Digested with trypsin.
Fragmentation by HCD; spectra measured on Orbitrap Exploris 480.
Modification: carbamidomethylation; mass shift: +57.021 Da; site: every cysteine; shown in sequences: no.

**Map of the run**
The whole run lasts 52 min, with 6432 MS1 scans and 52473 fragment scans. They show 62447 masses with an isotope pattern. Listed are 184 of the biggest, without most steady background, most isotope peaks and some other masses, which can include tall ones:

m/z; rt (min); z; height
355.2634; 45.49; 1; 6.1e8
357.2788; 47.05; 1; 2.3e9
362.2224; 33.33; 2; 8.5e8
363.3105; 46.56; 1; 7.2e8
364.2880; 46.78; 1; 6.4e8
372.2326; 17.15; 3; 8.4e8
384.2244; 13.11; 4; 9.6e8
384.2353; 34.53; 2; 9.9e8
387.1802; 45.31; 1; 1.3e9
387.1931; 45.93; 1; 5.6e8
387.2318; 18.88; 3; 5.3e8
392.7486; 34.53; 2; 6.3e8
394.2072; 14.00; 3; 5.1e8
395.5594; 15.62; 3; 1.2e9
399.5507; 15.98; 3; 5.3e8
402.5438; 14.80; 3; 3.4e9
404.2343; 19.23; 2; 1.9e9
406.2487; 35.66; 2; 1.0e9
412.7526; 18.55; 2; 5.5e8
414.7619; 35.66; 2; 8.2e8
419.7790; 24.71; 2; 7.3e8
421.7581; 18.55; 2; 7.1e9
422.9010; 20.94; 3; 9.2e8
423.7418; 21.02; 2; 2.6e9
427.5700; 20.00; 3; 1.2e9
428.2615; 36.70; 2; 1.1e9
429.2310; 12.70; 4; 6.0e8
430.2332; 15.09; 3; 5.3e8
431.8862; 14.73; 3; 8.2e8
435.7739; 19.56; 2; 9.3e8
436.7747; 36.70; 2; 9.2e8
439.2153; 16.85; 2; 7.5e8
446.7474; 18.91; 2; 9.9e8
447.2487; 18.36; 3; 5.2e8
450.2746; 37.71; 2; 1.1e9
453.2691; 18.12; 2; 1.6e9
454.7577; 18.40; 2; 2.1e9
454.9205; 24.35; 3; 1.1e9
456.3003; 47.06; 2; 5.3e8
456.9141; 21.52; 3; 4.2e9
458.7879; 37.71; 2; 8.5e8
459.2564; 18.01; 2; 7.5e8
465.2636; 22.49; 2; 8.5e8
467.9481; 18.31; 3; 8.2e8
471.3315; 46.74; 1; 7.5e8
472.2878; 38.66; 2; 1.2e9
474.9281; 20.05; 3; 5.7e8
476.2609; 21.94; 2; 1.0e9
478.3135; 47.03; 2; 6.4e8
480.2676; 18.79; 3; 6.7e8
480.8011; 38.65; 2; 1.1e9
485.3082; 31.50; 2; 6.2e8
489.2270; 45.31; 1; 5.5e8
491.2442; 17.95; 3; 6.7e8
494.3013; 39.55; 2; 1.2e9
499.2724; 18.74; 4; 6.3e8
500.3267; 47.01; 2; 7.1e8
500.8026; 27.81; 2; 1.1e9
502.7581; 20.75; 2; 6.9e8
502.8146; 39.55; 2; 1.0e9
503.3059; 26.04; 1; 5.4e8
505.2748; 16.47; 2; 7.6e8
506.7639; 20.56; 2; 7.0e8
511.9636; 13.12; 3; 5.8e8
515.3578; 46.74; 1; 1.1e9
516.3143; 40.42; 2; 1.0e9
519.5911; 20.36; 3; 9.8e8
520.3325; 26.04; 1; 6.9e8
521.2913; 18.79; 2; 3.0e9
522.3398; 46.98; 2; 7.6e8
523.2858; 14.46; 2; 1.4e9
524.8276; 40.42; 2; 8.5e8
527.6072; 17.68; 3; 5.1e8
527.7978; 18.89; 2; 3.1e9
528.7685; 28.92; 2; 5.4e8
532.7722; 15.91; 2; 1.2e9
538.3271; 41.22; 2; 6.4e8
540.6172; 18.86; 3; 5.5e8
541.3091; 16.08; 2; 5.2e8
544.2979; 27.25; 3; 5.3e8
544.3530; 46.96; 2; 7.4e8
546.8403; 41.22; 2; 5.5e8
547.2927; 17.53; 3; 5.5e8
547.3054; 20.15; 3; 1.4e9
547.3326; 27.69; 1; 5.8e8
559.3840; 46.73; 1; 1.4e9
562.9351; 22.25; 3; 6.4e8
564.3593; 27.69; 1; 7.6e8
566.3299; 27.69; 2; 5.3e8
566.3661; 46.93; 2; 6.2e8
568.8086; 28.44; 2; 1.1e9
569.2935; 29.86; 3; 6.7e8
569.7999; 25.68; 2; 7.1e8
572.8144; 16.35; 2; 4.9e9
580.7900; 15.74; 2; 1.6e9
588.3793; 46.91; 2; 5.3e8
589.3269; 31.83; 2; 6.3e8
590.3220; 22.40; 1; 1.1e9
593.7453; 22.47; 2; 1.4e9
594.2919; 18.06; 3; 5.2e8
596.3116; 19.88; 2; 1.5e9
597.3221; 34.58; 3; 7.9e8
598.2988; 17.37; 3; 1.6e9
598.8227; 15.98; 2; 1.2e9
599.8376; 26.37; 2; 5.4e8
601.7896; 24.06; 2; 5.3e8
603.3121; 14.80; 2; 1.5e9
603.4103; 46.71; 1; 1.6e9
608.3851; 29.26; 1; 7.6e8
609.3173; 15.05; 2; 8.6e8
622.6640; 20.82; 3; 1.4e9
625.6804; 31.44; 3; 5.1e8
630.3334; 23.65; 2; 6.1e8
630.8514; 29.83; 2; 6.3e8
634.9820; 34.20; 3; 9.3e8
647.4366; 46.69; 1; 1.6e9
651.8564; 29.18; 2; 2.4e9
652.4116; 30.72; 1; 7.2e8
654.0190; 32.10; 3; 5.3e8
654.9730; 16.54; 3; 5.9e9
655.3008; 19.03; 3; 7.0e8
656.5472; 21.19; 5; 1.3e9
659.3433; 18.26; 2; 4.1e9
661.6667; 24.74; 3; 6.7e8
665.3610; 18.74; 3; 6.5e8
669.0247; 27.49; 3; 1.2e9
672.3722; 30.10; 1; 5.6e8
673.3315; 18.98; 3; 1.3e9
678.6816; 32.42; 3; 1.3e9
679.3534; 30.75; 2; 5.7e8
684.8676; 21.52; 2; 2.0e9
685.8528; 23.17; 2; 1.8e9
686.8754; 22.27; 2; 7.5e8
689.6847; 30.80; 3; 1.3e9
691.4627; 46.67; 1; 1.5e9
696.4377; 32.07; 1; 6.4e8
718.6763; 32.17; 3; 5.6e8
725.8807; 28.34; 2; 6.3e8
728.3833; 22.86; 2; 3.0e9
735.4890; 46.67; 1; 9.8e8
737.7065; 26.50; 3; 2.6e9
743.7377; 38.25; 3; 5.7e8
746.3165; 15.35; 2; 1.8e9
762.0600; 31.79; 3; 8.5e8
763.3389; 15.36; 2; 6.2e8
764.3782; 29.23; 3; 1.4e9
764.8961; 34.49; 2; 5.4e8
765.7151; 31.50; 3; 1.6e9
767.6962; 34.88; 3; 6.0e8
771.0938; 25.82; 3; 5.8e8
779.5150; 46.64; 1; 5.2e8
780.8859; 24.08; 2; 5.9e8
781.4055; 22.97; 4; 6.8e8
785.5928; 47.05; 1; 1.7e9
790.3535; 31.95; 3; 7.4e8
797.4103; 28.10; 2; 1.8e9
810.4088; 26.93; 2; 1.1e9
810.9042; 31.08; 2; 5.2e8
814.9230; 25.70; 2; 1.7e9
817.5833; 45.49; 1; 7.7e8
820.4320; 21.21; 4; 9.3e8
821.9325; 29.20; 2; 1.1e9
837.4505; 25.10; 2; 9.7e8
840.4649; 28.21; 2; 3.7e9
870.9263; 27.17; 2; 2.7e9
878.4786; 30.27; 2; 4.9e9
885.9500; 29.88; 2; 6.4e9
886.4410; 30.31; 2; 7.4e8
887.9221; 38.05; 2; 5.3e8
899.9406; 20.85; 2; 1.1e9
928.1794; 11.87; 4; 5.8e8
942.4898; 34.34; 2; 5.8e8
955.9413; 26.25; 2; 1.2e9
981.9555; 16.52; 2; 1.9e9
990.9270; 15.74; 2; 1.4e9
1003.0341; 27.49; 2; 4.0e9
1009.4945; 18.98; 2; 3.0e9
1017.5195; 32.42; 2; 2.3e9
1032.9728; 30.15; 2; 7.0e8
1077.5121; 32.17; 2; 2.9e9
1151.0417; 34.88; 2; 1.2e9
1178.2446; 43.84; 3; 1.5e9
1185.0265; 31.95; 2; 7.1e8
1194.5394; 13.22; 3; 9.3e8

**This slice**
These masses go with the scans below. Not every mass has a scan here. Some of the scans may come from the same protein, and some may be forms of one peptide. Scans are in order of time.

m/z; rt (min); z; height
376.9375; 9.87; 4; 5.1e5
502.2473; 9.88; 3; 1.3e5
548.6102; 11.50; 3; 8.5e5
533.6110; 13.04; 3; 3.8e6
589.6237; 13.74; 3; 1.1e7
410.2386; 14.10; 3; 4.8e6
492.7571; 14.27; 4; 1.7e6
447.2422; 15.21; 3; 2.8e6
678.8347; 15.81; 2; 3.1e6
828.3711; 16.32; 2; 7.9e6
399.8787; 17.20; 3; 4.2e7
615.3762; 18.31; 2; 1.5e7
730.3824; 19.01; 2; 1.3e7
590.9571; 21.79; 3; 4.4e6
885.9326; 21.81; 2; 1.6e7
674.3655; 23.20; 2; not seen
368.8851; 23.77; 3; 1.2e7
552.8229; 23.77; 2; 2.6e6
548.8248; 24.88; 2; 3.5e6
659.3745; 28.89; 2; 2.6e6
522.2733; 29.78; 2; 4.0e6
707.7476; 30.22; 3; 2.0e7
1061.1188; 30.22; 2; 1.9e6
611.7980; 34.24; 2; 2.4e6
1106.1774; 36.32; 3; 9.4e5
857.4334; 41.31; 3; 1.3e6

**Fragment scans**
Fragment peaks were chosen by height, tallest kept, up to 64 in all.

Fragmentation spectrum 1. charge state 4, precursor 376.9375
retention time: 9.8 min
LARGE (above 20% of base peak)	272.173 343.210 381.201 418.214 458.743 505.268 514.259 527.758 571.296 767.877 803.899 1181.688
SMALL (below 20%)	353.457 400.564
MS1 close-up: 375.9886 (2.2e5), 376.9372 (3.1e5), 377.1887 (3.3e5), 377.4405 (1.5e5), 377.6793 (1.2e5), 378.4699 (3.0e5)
Explained peaks: 272.17 = y2 +PR; 343.21 = y3 +A; 458.74 = y8++; 571.30 = y10++ +PQ; 381.20 = y10+++; 514.26 = y9-NH3++
Possible sequences: {"YAEPQHVAEHAPR": "probable"}

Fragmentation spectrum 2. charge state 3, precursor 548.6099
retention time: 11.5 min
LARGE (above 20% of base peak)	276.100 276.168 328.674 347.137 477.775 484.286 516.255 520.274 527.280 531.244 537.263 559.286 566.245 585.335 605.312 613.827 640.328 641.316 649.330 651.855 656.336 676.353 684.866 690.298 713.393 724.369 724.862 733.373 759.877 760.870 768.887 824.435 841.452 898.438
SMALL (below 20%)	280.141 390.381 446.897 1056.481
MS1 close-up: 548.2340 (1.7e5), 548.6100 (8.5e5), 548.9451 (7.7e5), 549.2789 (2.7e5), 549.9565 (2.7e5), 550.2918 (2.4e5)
Explained peaks: 484.29 = y4; 585.34 = y5 +T; 713.39 = y6 +Q; 841.45 = y7 +Q; 477.78 = y8++ +L; 613.83 = y11++ +SGQ; 684.87 = y13++ +AA; 276.10 = b2 +M(ox)Q; 347.14 = b3 +A; 824.44 = y7-NH3; 605.31 = y11-NH3++; 676.35 = y13-NH3++; 527.28 = parent-CH4SO+++
Possible sequences: {"M(ox)QAASGQLQQTHLSK": "confident"}

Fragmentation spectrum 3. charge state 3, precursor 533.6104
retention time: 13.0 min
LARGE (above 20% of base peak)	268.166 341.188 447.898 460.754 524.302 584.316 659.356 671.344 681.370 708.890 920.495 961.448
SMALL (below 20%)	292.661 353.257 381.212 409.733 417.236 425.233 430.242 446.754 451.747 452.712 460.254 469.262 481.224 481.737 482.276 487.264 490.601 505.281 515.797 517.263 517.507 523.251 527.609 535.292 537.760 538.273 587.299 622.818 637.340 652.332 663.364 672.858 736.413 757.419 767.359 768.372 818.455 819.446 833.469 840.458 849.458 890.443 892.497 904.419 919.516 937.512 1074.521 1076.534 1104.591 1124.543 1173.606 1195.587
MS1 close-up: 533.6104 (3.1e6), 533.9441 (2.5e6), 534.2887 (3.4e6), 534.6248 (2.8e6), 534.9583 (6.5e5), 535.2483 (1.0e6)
Explained peaks: nothing assigned
Possible sequences: unassigned

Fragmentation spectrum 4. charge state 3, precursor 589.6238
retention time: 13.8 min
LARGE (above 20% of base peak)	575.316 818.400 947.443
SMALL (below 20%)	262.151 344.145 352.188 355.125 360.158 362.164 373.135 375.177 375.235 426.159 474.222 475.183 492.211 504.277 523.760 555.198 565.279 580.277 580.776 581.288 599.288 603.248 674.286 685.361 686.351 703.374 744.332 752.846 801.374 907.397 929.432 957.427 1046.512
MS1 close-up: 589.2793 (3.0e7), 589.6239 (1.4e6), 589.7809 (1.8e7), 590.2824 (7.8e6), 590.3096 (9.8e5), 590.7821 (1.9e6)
Explained peaks: nothing assigned
Possible sequences: not identified
Some peaks fit a peptide that may have been co-isolated: MVEDQAELSR/2 at m/z 589.28, with 262.15 = y2; 360.16 = b3; 375.24 = y3; 475.18 = b4; 504.28 = y4; 575.32 = y5; 603.25 = b5; 674.29 = b6; 703.37 = y6; 818.40 = y7; 947.44 = y8; 1046.51 = y9

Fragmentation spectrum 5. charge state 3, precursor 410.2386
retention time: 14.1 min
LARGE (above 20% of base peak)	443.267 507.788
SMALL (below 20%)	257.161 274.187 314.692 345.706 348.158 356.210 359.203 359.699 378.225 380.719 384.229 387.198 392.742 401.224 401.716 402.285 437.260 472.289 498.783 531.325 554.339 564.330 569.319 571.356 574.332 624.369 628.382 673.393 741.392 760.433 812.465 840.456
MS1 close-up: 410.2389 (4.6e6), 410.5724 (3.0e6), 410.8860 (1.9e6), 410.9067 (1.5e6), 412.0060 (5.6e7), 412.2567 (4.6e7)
Explained peaks: 274.19 = y2 +VR; 531.33 = y5 +GSI; 628.38 = y6 +P; 314.69 = y6++; 392.74 = y7++ +R; 443.27 = y8++ +T; 507.79 = y9++ +E; 564.33 = y10++ +I; 257.16 = y2-NH3; 384.23 = y7-NH3++; 498.78 = y9-H2O++; 387.20 = int ETR
Possible sequences: {"TIETRPGSIVR": "confident"}

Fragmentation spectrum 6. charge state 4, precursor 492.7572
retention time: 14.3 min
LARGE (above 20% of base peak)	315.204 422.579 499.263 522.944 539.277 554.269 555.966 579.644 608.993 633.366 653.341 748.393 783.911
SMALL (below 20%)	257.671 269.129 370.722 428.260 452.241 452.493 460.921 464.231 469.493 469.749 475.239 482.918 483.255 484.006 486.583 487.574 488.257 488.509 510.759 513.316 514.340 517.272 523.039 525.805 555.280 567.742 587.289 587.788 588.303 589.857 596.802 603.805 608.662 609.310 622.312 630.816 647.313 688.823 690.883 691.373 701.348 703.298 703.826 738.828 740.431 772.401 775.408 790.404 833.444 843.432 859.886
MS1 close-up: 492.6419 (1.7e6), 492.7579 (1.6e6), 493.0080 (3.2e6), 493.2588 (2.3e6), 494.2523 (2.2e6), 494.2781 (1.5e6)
Explained peaks: 525.81 = y8++; 589.86 = y9++ +K; 633.37 = y10++ +S; 422.58 = y10+++; 690.88 = y11++ +D; 460.92 = y11+++; 748.39 = y12++ +D; 499.26 = y12+++; 783.91 = y13++ +A; 522.94 = y13+++; 833.44 = y14++ +V; 555.97 = y14+++; 579.64 = y15+++ +A; 608.66 = y16+++ +S; 775.41 = y13-NH3++; 488.26 = parent-H2O++++; 488.51 = parent-H2O++++ M+1; 608.99 = y16+++ M+1
Possible sequences: {"GSSAVADDSKLRPVIHCR": "confident"}

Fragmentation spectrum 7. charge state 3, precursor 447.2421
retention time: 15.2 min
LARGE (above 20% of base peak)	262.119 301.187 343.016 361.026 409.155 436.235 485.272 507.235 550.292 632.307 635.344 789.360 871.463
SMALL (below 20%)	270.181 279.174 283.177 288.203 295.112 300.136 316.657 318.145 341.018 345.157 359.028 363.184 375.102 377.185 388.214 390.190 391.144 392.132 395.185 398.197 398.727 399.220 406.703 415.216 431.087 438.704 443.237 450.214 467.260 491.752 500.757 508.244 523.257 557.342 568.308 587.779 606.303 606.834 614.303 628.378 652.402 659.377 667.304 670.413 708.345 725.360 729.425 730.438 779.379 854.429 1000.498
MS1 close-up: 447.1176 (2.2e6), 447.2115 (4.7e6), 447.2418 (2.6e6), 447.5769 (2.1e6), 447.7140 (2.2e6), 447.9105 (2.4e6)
Explained peaks: 450.21 = y4; 507.24 = y5 +G; 606.30 = y11++; 670.41 = b6; 443.24 = y5-CH4SO; 652.40 = b6-H2O
Possible sequences: {"KIIVDTYGGM(ox)AR": "probable"}
Looks chimeric with: NFM(ox)PSPGK/2 at m/z 447.21, with 262.12 = b2; 301.19 = y3; 409.16 = b3; 485.27 = y5; 632.31 = y6; 779.38 = y7

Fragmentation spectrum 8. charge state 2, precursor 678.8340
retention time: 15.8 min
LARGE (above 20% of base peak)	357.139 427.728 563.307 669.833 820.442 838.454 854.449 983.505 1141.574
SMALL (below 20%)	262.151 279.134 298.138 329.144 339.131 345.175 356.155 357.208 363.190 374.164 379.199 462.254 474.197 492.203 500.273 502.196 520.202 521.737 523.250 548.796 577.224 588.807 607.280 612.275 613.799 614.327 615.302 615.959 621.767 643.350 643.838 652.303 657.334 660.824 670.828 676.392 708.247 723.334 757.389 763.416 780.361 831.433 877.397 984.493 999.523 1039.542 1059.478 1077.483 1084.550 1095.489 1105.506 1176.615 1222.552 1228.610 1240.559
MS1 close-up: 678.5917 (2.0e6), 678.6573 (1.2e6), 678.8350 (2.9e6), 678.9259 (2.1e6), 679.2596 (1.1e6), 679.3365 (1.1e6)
Explained peaks: 363.19 = y3 +ESK; 462.25 = y4 +V; 563.31 = y5 +T; 676.39 = y6 +I; 763.42 = y7 +S; 820.44 = y8 +G; 983.51 = y9 +Y; 1084.55 = y10 +T; 1141.57 = y11 +G; 1228.61 = y12 +S; 374.16 = b4; 345.18 = y3-H2O; 356.16 = b4-H2O; 357.14 = b4-NH3; 520.20 = b5-NH3; 577.22 = b6-NH3; 877.40 = b9-H2O; 1105.51 = b11-H2O; 669.83 = parent-H2O++
Possible sequences: {"QSGTYGSITVESK": "confident"}

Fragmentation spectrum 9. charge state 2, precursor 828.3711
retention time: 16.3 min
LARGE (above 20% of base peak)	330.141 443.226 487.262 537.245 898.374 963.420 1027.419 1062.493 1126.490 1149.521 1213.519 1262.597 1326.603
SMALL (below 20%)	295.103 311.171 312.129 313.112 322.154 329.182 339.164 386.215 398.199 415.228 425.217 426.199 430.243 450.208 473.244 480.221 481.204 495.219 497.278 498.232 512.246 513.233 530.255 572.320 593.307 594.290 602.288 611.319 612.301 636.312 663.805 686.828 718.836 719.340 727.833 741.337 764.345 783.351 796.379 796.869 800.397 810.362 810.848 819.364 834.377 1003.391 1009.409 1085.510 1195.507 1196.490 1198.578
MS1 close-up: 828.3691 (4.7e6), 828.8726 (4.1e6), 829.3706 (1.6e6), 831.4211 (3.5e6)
Explained peaks: 322.15 = y2 +M(ox)R; 450.21 = y3 +Q; 537.25 = y4 +S; 636.31 = y5 +V; 783.35 = y6 +M(ox); 898.37 = y7 +D; 1027.42 = y8 +E; 1126.49 = y9 +V; 1213.52 = y10 +S; 1326.60 = y11 +L; 663.81 = y11++; 727.83 = y12++ +Q; 330.14 = b3 +NSQ; 443.23 = b4 +L; 530.26 = b5 +S; 386.22 = y3-CH4SO; 473.24 = y4-CH4SO; 834.38 = y7-CH4SO; 963.42 = y8-CH4SO; 1009.41 = y8-H2O; 1062.49 = y9-CH4SO; 1149.52 = y10-CH4SO; 1195.51 = y10-H2O; 1196.49 = y10-NH3; 1262.60 = y11-CH4SO; 718.84 = y12-H2O++; 312.13 = b3-H2O; 313.11 = b3-NH3; 425.22 = b4-H2O; 426.20 = b4-NH3; 512.25 = b5-H2O; 513.23 = b5-NH3; 611.32 = b6-H2O; 612.30 = b6-NH3; 741.34 = b7-NH3; 415.23 = a4; 819.36 = parent-H2O++; 311.17 = int SQL-H2O; 329.18 = int SQL; 719.34 = y12-H2O++ M+1
Possible sequences: {"NSQLSVEDM(ox)VSQM(ox)R": "confident"}

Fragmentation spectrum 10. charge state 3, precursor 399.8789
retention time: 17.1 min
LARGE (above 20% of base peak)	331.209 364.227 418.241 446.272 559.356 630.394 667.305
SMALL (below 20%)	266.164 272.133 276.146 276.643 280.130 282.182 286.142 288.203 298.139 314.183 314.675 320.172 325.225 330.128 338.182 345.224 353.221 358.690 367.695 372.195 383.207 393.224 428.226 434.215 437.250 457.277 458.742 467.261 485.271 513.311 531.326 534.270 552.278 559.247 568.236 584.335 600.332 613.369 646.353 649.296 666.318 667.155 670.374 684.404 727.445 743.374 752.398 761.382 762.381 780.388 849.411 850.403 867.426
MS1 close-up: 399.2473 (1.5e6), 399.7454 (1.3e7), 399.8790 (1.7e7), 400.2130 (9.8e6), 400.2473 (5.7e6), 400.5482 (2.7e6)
Explained peaks: nothing assigned
Possible sequences: unidentified
Some peaks fit a peptide that may have been co-isolated: APAITGIR/2 at m/z 399.74, with 288.20 = y2; 345.22 = y3; 353.22 = b4; 446.27 = y4; 559.36 = y5; 630.39 = y6; 727.45 = y7

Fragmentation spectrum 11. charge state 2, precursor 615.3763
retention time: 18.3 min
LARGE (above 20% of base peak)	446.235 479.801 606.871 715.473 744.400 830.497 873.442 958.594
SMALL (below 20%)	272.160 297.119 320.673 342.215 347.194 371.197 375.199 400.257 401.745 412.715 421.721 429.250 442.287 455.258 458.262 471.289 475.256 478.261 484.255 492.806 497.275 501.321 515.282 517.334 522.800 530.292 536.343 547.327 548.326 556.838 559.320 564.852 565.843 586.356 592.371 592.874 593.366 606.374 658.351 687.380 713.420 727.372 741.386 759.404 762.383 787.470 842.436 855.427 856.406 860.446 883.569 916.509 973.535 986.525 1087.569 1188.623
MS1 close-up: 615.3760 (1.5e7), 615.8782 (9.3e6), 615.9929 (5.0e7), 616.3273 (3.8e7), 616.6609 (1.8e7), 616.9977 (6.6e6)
Explained peaks: 830.50 = y8; 958.59 = y9 +K; 479.80 = y9++; 536.34 = y10++ +L; 564.85 = y11++ +G; 272.16 = b3 +TGL; 400.26 = b4 +K; 471.29 = b5 +A; 458.26 = y4-H2O; 606.37 = parent-H2O++; 606.87 = parent-H2O++ M+1
Possible sequences: {"TGLKAGILLDTK": "probable"}
Looks chimeric with: KAAASTQTTLEGQLAEAR/3 at m/z 615.99, with 342.22 = b4; 375.20 = y3; 446.24 = y4; 530.29 = b6; 559.32 = y5; 658.35 = b7; 687.38 = y6; 744.40 = y7; 759.40 = b8; 860.45 = b9; 873.44 = y8; 973.54 = b10; 986.53 = y9; 1087.57 = y10; 1188.62 = y11

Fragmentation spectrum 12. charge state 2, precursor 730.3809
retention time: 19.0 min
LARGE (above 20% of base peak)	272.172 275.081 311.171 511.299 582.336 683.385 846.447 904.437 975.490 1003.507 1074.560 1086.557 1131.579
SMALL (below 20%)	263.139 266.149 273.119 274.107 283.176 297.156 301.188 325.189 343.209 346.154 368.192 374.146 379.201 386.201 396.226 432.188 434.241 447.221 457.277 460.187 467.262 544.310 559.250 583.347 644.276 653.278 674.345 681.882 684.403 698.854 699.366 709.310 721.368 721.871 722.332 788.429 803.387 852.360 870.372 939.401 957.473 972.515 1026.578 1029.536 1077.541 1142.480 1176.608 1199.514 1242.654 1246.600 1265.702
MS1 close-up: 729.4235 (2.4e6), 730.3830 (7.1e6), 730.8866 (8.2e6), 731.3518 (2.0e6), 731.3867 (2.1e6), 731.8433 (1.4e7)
Explained peaks: nothing assigned
Possible sequences: no peptide assigned

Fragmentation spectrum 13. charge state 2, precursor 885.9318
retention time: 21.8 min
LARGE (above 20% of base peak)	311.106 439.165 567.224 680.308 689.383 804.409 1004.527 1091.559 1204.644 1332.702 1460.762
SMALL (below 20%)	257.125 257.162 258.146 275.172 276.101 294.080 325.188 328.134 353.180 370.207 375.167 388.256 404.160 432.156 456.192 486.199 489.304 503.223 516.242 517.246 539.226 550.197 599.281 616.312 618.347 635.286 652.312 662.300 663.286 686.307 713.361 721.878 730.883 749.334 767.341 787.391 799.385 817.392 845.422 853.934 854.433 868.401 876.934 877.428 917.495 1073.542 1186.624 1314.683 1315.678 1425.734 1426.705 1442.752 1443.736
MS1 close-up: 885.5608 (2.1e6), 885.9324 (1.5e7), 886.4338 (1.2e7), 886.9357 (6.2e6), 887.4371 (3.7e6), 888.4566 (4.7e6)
Explained peaks: 275.17 = y2 +QK; 388.26 = y3 +L; 489.30 = y4 +T; 618.35 = y5 +E; 689.38 = y6 +A; 804.41 = y7 +D; 917.50 = y8 +L; 1004.53 = y9 +S; 1091.56 = y10 +S; 1204.64 = y11 +L; 1332.70 = y12 +Q; 1460.76 = y13 +Q; 730.88 = y13++; 311.11 = b2 +YM(ox); 439.17 = b3 +Q; 567.22 = b4 +Q; 680.31 = b5 +L; 767.34 = b6 +S; 257.16 = y2-H2O; 258.15 = y2-NH3; 787.39 = y7-NH3; 1073.54 = y10-H2O; 1186.62 = y11-H2O; 1314.68 = y12-H2O; 1315.68 = y12-NH3; 1442.75 = y13-H2O; 1443.74 = y13-NH3; 721.88 = y13-H2O++; 375.17 = b3-CH4SO; 503.22 = b4-CH4SO; 550.20 = b4-NH3; 616.31 = b5-CH4SO; 662.30 = b5-H2O; 663.29 = b5-NH3; 749.33 = b6-H2O; 539.23 = a4; 652.31 = a5; 853.93 = parent-CH4SO++; 876.93 = parent-H2O++; 877.43 = parent-NH3++; 257.13 = int QQ; 276.10 = int M(ox)Q; 370.21 = int QQL; 404.16 = int M(ox)QQ; 517.25 = int M(ox)QQL; 854.43 = parent-CH4SO++ M+1
Possible sequences: {"YM(ox)QQLSSLDAETLQK": "confident"}

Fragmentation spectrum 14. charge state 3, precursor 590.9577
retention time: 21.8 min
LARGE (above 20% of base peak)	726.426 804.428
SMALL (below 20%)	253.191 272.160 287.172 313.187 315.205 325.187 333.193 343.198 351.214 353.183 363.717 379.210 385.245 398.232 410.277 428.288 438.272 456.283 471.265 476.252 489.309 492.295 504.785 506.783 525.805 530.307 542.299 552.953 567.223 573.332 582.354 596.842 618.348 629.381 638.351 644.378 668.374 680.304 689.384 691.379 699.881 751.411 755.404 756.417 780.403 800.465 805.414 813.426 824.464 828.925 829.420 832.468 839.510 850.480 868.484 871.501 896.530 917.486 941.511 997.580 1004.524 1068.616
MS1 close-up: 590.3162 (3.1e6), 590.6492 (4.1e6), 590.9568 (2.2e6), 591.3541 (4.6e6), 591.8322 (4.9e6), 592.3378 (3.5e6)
The same neutral mass as scan 13, at another charge and at about the same time. Shared peaks include scan 13's b4, b5, y4, y5, y6, y8 and y9.
Explained peaks: 489.31 = y4; 618.35 = y5 +E; 689.38 = y6 +A; 917.49 = y8 +LD; 1004.52 = y9 +S; 567.22 = b4; 680.30 = b5 +L
Possible sequences: {"YM(ox)QQLSSLDAETLQK": "probable"}
Looks chimeric with: IATGLPVAQGVR/2 at m/z 591.35, with 343.20 = b4; 456.28 = b5; 530.31 = y5; 726.43 = y7; 839.51 = y8; 896.53 = y9; 997.58 = y10; 1068.62 = y11

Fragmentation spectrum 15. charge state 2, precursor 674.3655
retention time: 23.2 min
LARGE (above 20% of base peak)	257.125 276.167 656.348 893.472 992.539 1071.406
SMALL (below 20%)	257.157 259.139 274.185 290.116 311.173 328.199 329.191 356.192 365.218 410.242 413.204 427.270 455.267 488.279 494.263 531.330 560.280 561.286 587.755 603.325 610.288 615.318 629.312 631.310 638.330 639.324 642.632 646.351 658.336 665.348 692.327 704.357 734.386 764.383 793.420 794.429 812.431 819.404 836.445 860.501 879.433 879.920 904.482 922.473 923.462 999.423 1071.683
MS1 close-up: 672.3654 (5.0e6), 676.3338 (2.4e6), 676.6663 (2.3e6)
Explained peaks: 365.22 = y3 +FAK; 494.26 = y4 +E; 836.45 = y7 +TQI; 893.47 = y8 +G; 992.54 = y9 +V; 603.33 = y11++ +NV; 257.13 = b3 +AAN; 356.19 = b4 +V; 455.27 = b5 +V; 328.20 = a4
Possible sequences: {"AANVVGTQIEFAK": "confident"}

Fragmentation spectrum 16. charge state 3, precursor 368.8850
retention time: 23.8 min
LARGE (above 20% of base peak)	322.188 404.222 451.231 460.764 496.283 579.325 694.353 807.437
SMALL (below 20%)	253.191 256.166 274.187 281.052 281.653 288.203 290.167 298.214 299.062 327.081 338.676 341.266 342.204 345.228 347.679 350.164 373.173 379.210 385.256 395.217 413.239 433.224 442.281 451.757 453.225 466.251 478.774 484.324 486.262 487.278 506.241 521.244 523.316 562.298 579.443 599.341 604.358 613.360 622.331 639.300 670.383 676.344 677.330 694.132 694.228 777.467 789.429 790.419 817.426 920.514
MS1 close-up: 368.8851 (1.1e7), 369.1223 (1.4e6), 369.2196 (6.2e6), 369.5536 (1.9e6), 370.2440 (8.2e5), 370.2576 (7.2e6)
Explained peaks: 322.19 = y2 +FR; 451.23 = y3 +E; 579.33 = y4 +K; 290.17 = y4++; 694.35 = y5 +D; 347.68 = y5++; 807.44 = y6 +L; 404.22 = y6++; 920.51 = y7 +L; 460.76 = y7++; 496.28 = y8++ +A; 298.21 = b3 +LAL; 433.22 = y3-H2O; 562.30 = y4-NH3; 281.65 = y4-NH3++; 676.34 = y5-H2O; 677.33 = y5-NH3; 338.68 = y5-H2O++; 789.43 = y6-H2O; 395.22 = y6-H2O++; 451.76 = y7-H2O++; 487.28 = y8-H2O++; 342.20 = int LLD; 373.17 = int DKE; 413.24 = int ALLD
Possible sequences: {"LALLDKEFR": "confident"}

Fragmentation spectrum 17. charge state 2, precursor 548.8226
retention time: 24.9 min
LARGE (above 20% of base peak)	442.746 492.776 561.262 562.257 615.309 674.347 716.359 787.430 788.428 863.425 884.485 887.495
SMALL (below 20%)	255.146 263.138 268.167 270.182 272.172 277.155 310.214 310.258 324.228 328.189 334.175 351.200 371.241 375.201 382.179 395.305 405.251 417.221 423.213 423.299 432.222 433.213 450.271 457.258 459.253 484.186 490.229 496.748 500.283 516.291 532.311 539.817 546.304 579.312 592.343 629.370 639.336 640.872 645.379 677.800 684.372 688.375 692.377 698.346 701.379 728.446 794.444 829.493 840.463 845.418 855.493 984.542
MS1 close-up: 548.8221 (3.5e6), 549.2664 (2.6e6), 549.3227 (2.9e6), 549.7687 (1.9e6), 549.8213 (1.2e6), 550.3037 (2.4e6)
Explained peaks: 375.20 = y3 +EAR; 490.23 = y4 +D; 561.26 = y5 +A; 674.35 = y6 +I; 787.43 = y7 +I; 884.49 = y8 +P; 442.75 = y8++; 310.21 = b3 +IVP; 423.30 = b4 +I; 395.31 = a4; 539.82 = parent-H2O++; 324.23 = int PII; 639.34 = int PIIADE
Possible sequences: {"IVPIIADEAR": "confident"}
Looks chimeric with: SFFTDEVPR/2 at m/z 549.27, with 272.17 = y2; 371.24 = y3; 382.18 = b3; 500.28 = y4; 615.31 = y5; 716.36 = y6; 863.43 = y7

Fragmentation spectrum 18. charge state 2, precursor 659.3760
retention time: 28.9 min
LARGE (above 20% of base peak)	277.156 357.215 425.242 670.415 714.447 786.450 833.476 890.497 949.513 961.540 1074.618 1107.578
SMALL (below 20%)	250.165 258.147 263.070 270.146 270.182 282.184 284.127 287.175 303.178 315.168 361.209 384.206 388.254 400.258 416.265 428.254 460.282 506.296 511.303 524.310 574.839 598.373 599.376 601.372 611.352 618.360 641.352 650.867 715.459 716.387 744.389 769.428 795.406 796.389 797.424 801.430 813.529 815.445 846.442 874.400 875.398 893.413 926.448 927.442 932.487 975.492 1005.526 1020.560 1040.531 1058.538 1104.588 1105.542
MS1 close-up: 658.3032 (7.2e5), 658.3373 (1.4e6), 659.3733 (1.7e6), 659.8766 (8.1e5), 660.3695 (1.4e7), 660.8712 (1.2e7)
Explained peaks: 428.25 = y4; 949.51 = y8; 1020.56 = y9 +A; 890.50 = b8; 932.49 = y8-NH3; 650.87 = parent-NH3++
Possible sequences: {"IALARAMYGVPR": "unlikely", "VLDGVNFRLQR selected as M+1": "unlikely"}
More than one sequence is compatible with the scan.
Looks chimeric with: VLSAYQELLAGR/2 at m/z 660.37, with 303.18 = y3; 416.27 = y4; 786.45 = y7; 1107.58 = y10

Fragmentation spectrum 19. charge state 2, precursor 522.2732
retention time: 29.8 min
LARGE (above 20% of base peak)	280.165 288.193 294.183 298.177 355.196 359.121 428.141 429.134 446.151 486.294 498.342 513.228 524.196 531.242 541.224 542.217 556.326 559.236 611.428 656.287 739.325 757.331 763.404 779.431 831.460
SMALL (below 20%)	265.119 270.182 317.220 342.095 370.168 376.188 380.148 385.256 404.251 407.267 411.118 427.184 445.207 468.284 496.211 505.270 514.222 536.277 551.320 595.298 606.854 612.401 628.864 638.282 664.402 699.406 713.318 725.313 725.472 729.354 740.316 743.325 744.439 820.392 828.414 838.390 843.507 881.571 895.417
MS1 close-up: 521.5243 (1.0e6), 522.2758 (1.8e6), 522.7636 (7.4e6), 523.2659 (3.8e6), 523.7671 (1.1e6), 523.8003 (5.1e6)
Explained peaks: 551.32 = y4; 664.40 = y5 +L; 779.43 = y6 +D; 265.12 = b2 +TY; 380.15 = b3 +D
Possible sequences: {"TYDLQYIK": "probable"}

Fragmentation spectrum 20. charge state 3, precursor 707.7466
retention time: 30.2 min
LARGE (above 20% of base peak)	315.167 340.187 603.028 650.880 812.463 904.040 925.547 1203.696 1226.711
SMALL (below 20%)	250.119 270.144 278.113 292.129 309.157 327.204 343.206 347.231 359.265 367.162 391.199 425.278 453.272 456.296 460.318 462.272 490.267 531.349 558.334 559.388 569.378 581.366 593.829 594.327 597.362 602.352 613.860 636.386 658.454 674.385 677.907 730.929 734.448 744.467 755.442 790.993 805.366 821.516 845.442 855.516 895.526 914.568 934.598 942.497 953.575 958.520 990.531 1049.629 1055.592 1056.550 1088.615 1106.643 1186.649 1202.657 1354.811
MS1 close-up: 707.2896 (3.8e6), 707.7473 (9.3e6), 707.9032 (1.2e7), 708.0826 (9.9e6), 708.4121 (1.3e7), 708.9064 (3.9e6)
Explained peaks: 347.23 = y3 +LSK; 460.32 = y4 +L; 531.35 = y5 +A; 744.47 = y7 +NV; 914.57 = y9 +GI; 1226.71 = y12 +PSQ; 613.86 = y12++; 1354.81 = y13 +K; 677.91 = y13++; 734.45 = y14++ +I; 790.99 = y15++ +L; 855.52 = y16++ +E; 904.04 = y17++ +P; 603.03 = y17+++; 953.58 = y18++ +V; 315.17 = b3 +SQV; 895.53 = b8; 327.20 = int INV; 340.19 = int PEL; 453.27 = int PELI; 581.37 = int PELIK
Possible sequences: {"SQVPELIKPSQGINVALLSK": "confident"}
Looks chimeric with: GGPPGDLYVTVIVK/2 at m/z 707.90, with 309.16 = b4; 359.27 = y3; 658.45 = y6; 821.52 = y7; 934.60 = y8; 1049.63 = y9; 1106.64 = y10; 1203.70 = y11

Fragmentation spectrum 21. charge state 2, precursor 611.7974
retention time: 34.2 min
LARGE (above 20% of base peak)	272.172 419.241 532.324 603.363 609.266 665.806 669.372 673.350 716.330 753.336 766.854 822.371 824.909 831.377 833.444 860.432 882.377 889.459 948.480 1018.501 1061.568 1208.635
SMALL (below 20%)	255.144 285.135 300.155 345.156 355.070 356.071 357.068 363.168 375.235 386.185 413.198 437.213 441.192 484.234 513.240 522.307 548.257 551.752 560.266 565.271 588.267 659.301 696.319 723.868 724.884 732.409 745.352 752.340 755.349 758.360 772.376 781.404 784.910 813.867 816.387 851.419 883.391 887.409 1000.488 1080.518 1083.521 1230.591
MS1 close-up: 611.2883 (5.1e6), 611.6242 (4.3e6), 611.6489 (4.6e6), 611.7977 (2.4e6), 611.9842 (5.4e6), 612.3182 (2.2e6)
Explained peaks: nothing assigned
Possible sequences: unassigned
Some peaks fit a peptide that may have been co-isolated: IAAMTHFLDTEALFPR/3 at m/z 611.65, with 272.17 = y2; 419.24 = y3; 532.32 = y4; 603.36 = y5; 772.38 = b7; 948.48 = y8; 1000.49 = b9; 1061.57 = y9; 1208.64 = y10

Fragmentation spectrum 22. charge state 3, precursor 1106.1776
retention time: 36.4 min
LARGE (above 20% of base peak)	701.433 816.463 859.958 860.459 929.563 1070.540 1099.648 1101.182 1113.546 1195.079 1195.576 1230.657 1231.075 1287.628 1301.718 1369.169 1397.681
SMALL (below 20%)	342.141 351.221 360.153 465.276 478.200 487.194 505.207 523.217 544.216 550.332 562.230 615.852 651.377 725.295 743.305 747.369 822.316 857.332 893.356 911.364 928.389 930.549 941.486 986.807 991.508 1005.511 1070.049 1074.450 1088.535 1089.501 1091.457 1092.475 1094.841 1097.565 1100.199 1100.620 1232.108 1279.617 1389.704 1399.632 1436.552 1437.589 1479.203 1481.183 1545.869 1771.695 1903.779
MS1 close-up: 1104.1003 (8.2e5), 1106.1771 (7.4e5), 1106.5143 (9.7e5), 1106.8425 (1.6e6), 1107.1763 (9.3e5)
Explained peaks: 701.43 = y6; 351.22 = y6++; 816.46 = y7 +D; 929.56 = y8 +L; 465.28 = y8++; 1099.65 = y10 +GI; 550.33 = y10++; 615.85 = y11++ +M; 1301.72 = y12 +A; 651.38 = y12++; 1545.87 = y14 +MI; 1005.51 = y18++; 1070.05 = y19++ +E; 1113.55 = y20++ +S; 1195.08 = y21++ +Y; 1287.63 = y23++ +NA; 1369.17 = y24++ +Y; 1397.68 = y25++ +G; 1479.20 = y26++ +Y; 360.15 = b5; 523.22 = b6 +Y; 743.31 = b8 +GY; 857.33 = b9 +N; 928.39 = b10 +A; 1091.46 = b11 +Y; 1436.55 = b14 +SEE; 1771.70 = b17 +YGD; 342.14 = b5-H2O; 505.21 = b6-H2O; 562.23 = b7-H2O; 725.30 = b8-H2O; 911.36 = b10-NH3; 1100.20 = parent-H2O+++; 1195.58 = y21++ M+1
Possible sequences: {"AGSGSYGYNAYSEEYGDMIAMGILDPTKVTR": "confident"}

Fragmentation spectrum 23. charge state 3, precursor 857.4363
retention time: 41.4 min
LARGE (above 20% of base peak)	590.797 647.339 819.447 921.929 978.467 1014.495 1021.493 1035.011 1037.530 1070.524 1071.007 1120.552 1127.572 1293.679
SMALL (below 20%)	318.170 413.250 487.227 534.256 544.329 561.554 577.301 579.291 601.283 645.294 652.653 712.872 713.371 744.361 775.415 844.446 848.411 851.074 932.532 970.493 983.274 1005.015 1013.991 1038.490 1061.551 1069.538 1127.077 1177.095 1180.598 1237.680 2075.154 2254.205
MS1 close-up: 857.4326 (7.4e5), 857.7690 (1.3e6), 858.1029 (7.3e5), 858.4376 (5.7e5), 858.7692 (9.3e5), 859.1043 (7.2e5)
Explained peaks: 318.17 = y3 +VEA; 534.26 = b9++; 1180.60 = b10 +L; 590.80 = b10++; 1293.68 = b11 +I; 647.34 = b11++; 712.87 = b12++ +M; 921.93 = b16++; 978.47 = b17++ +I; 1035.01 = b18++ +L; 1070.52 = b19++ +A; 1127.08 = b20++ +I; 713.37 = b12++ M+1; 1127.57 = b20++ M+1
Possible sequences: {"SEKIDHEEVLIMSESDILAIVEA": "probable"}

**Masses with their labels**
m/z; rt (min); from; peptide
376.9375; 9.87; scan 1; YAEPQHVAEHAPR
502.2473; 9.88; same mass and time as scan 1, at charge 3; YAEPQHVAEHAPR
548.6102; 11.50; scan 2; M(ox)QAASGQLQQTHLSK
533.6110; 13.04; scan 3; unassigned
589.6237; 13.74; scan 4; unassigned
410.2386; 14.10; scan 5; TIETRPGSIVR
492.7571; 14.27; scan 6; GSSAVADDSKLRPVIHCR
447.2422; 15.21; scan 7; KIIVDTYGGM(ox)AR
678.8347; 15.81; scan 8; QSGTYGSITVESK
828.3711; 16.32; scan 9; NSQLSVEDM(ox)VSQM(ox)R
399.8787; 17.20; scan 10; unassigned
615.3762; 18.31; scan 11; TGLKAGILLDTK
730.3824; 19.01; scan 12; unassigned
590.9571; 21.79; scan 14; YM(ox)QQLSSLDAETLQK
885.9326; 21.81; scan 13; YM(ox)QQLSSLDAETLQK
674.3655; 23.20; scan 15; AANVVGTQIEFAK
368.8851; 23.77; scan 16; LALLDKEFR
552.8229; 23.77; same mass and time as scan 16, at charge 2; LALLDKEFR
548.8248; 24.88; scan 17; IVPIIADEAR
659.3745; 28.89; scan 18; IALARAMYGVPR (only a guess)
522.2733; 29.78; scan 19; TYDLQYIK
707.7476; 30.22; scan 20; SQVPELIKPSQGINVALLSK
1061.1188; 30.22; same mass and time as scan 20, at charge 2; SQVPELIKPSQGINVALLSK
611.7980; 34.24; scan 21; unassigned
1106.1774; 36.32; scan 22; AGSGSYGYNAYSEEYGDMIAMGILDPTKVTR
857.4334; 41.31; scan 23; SEKIDHEEVLIMSESDILAIVEA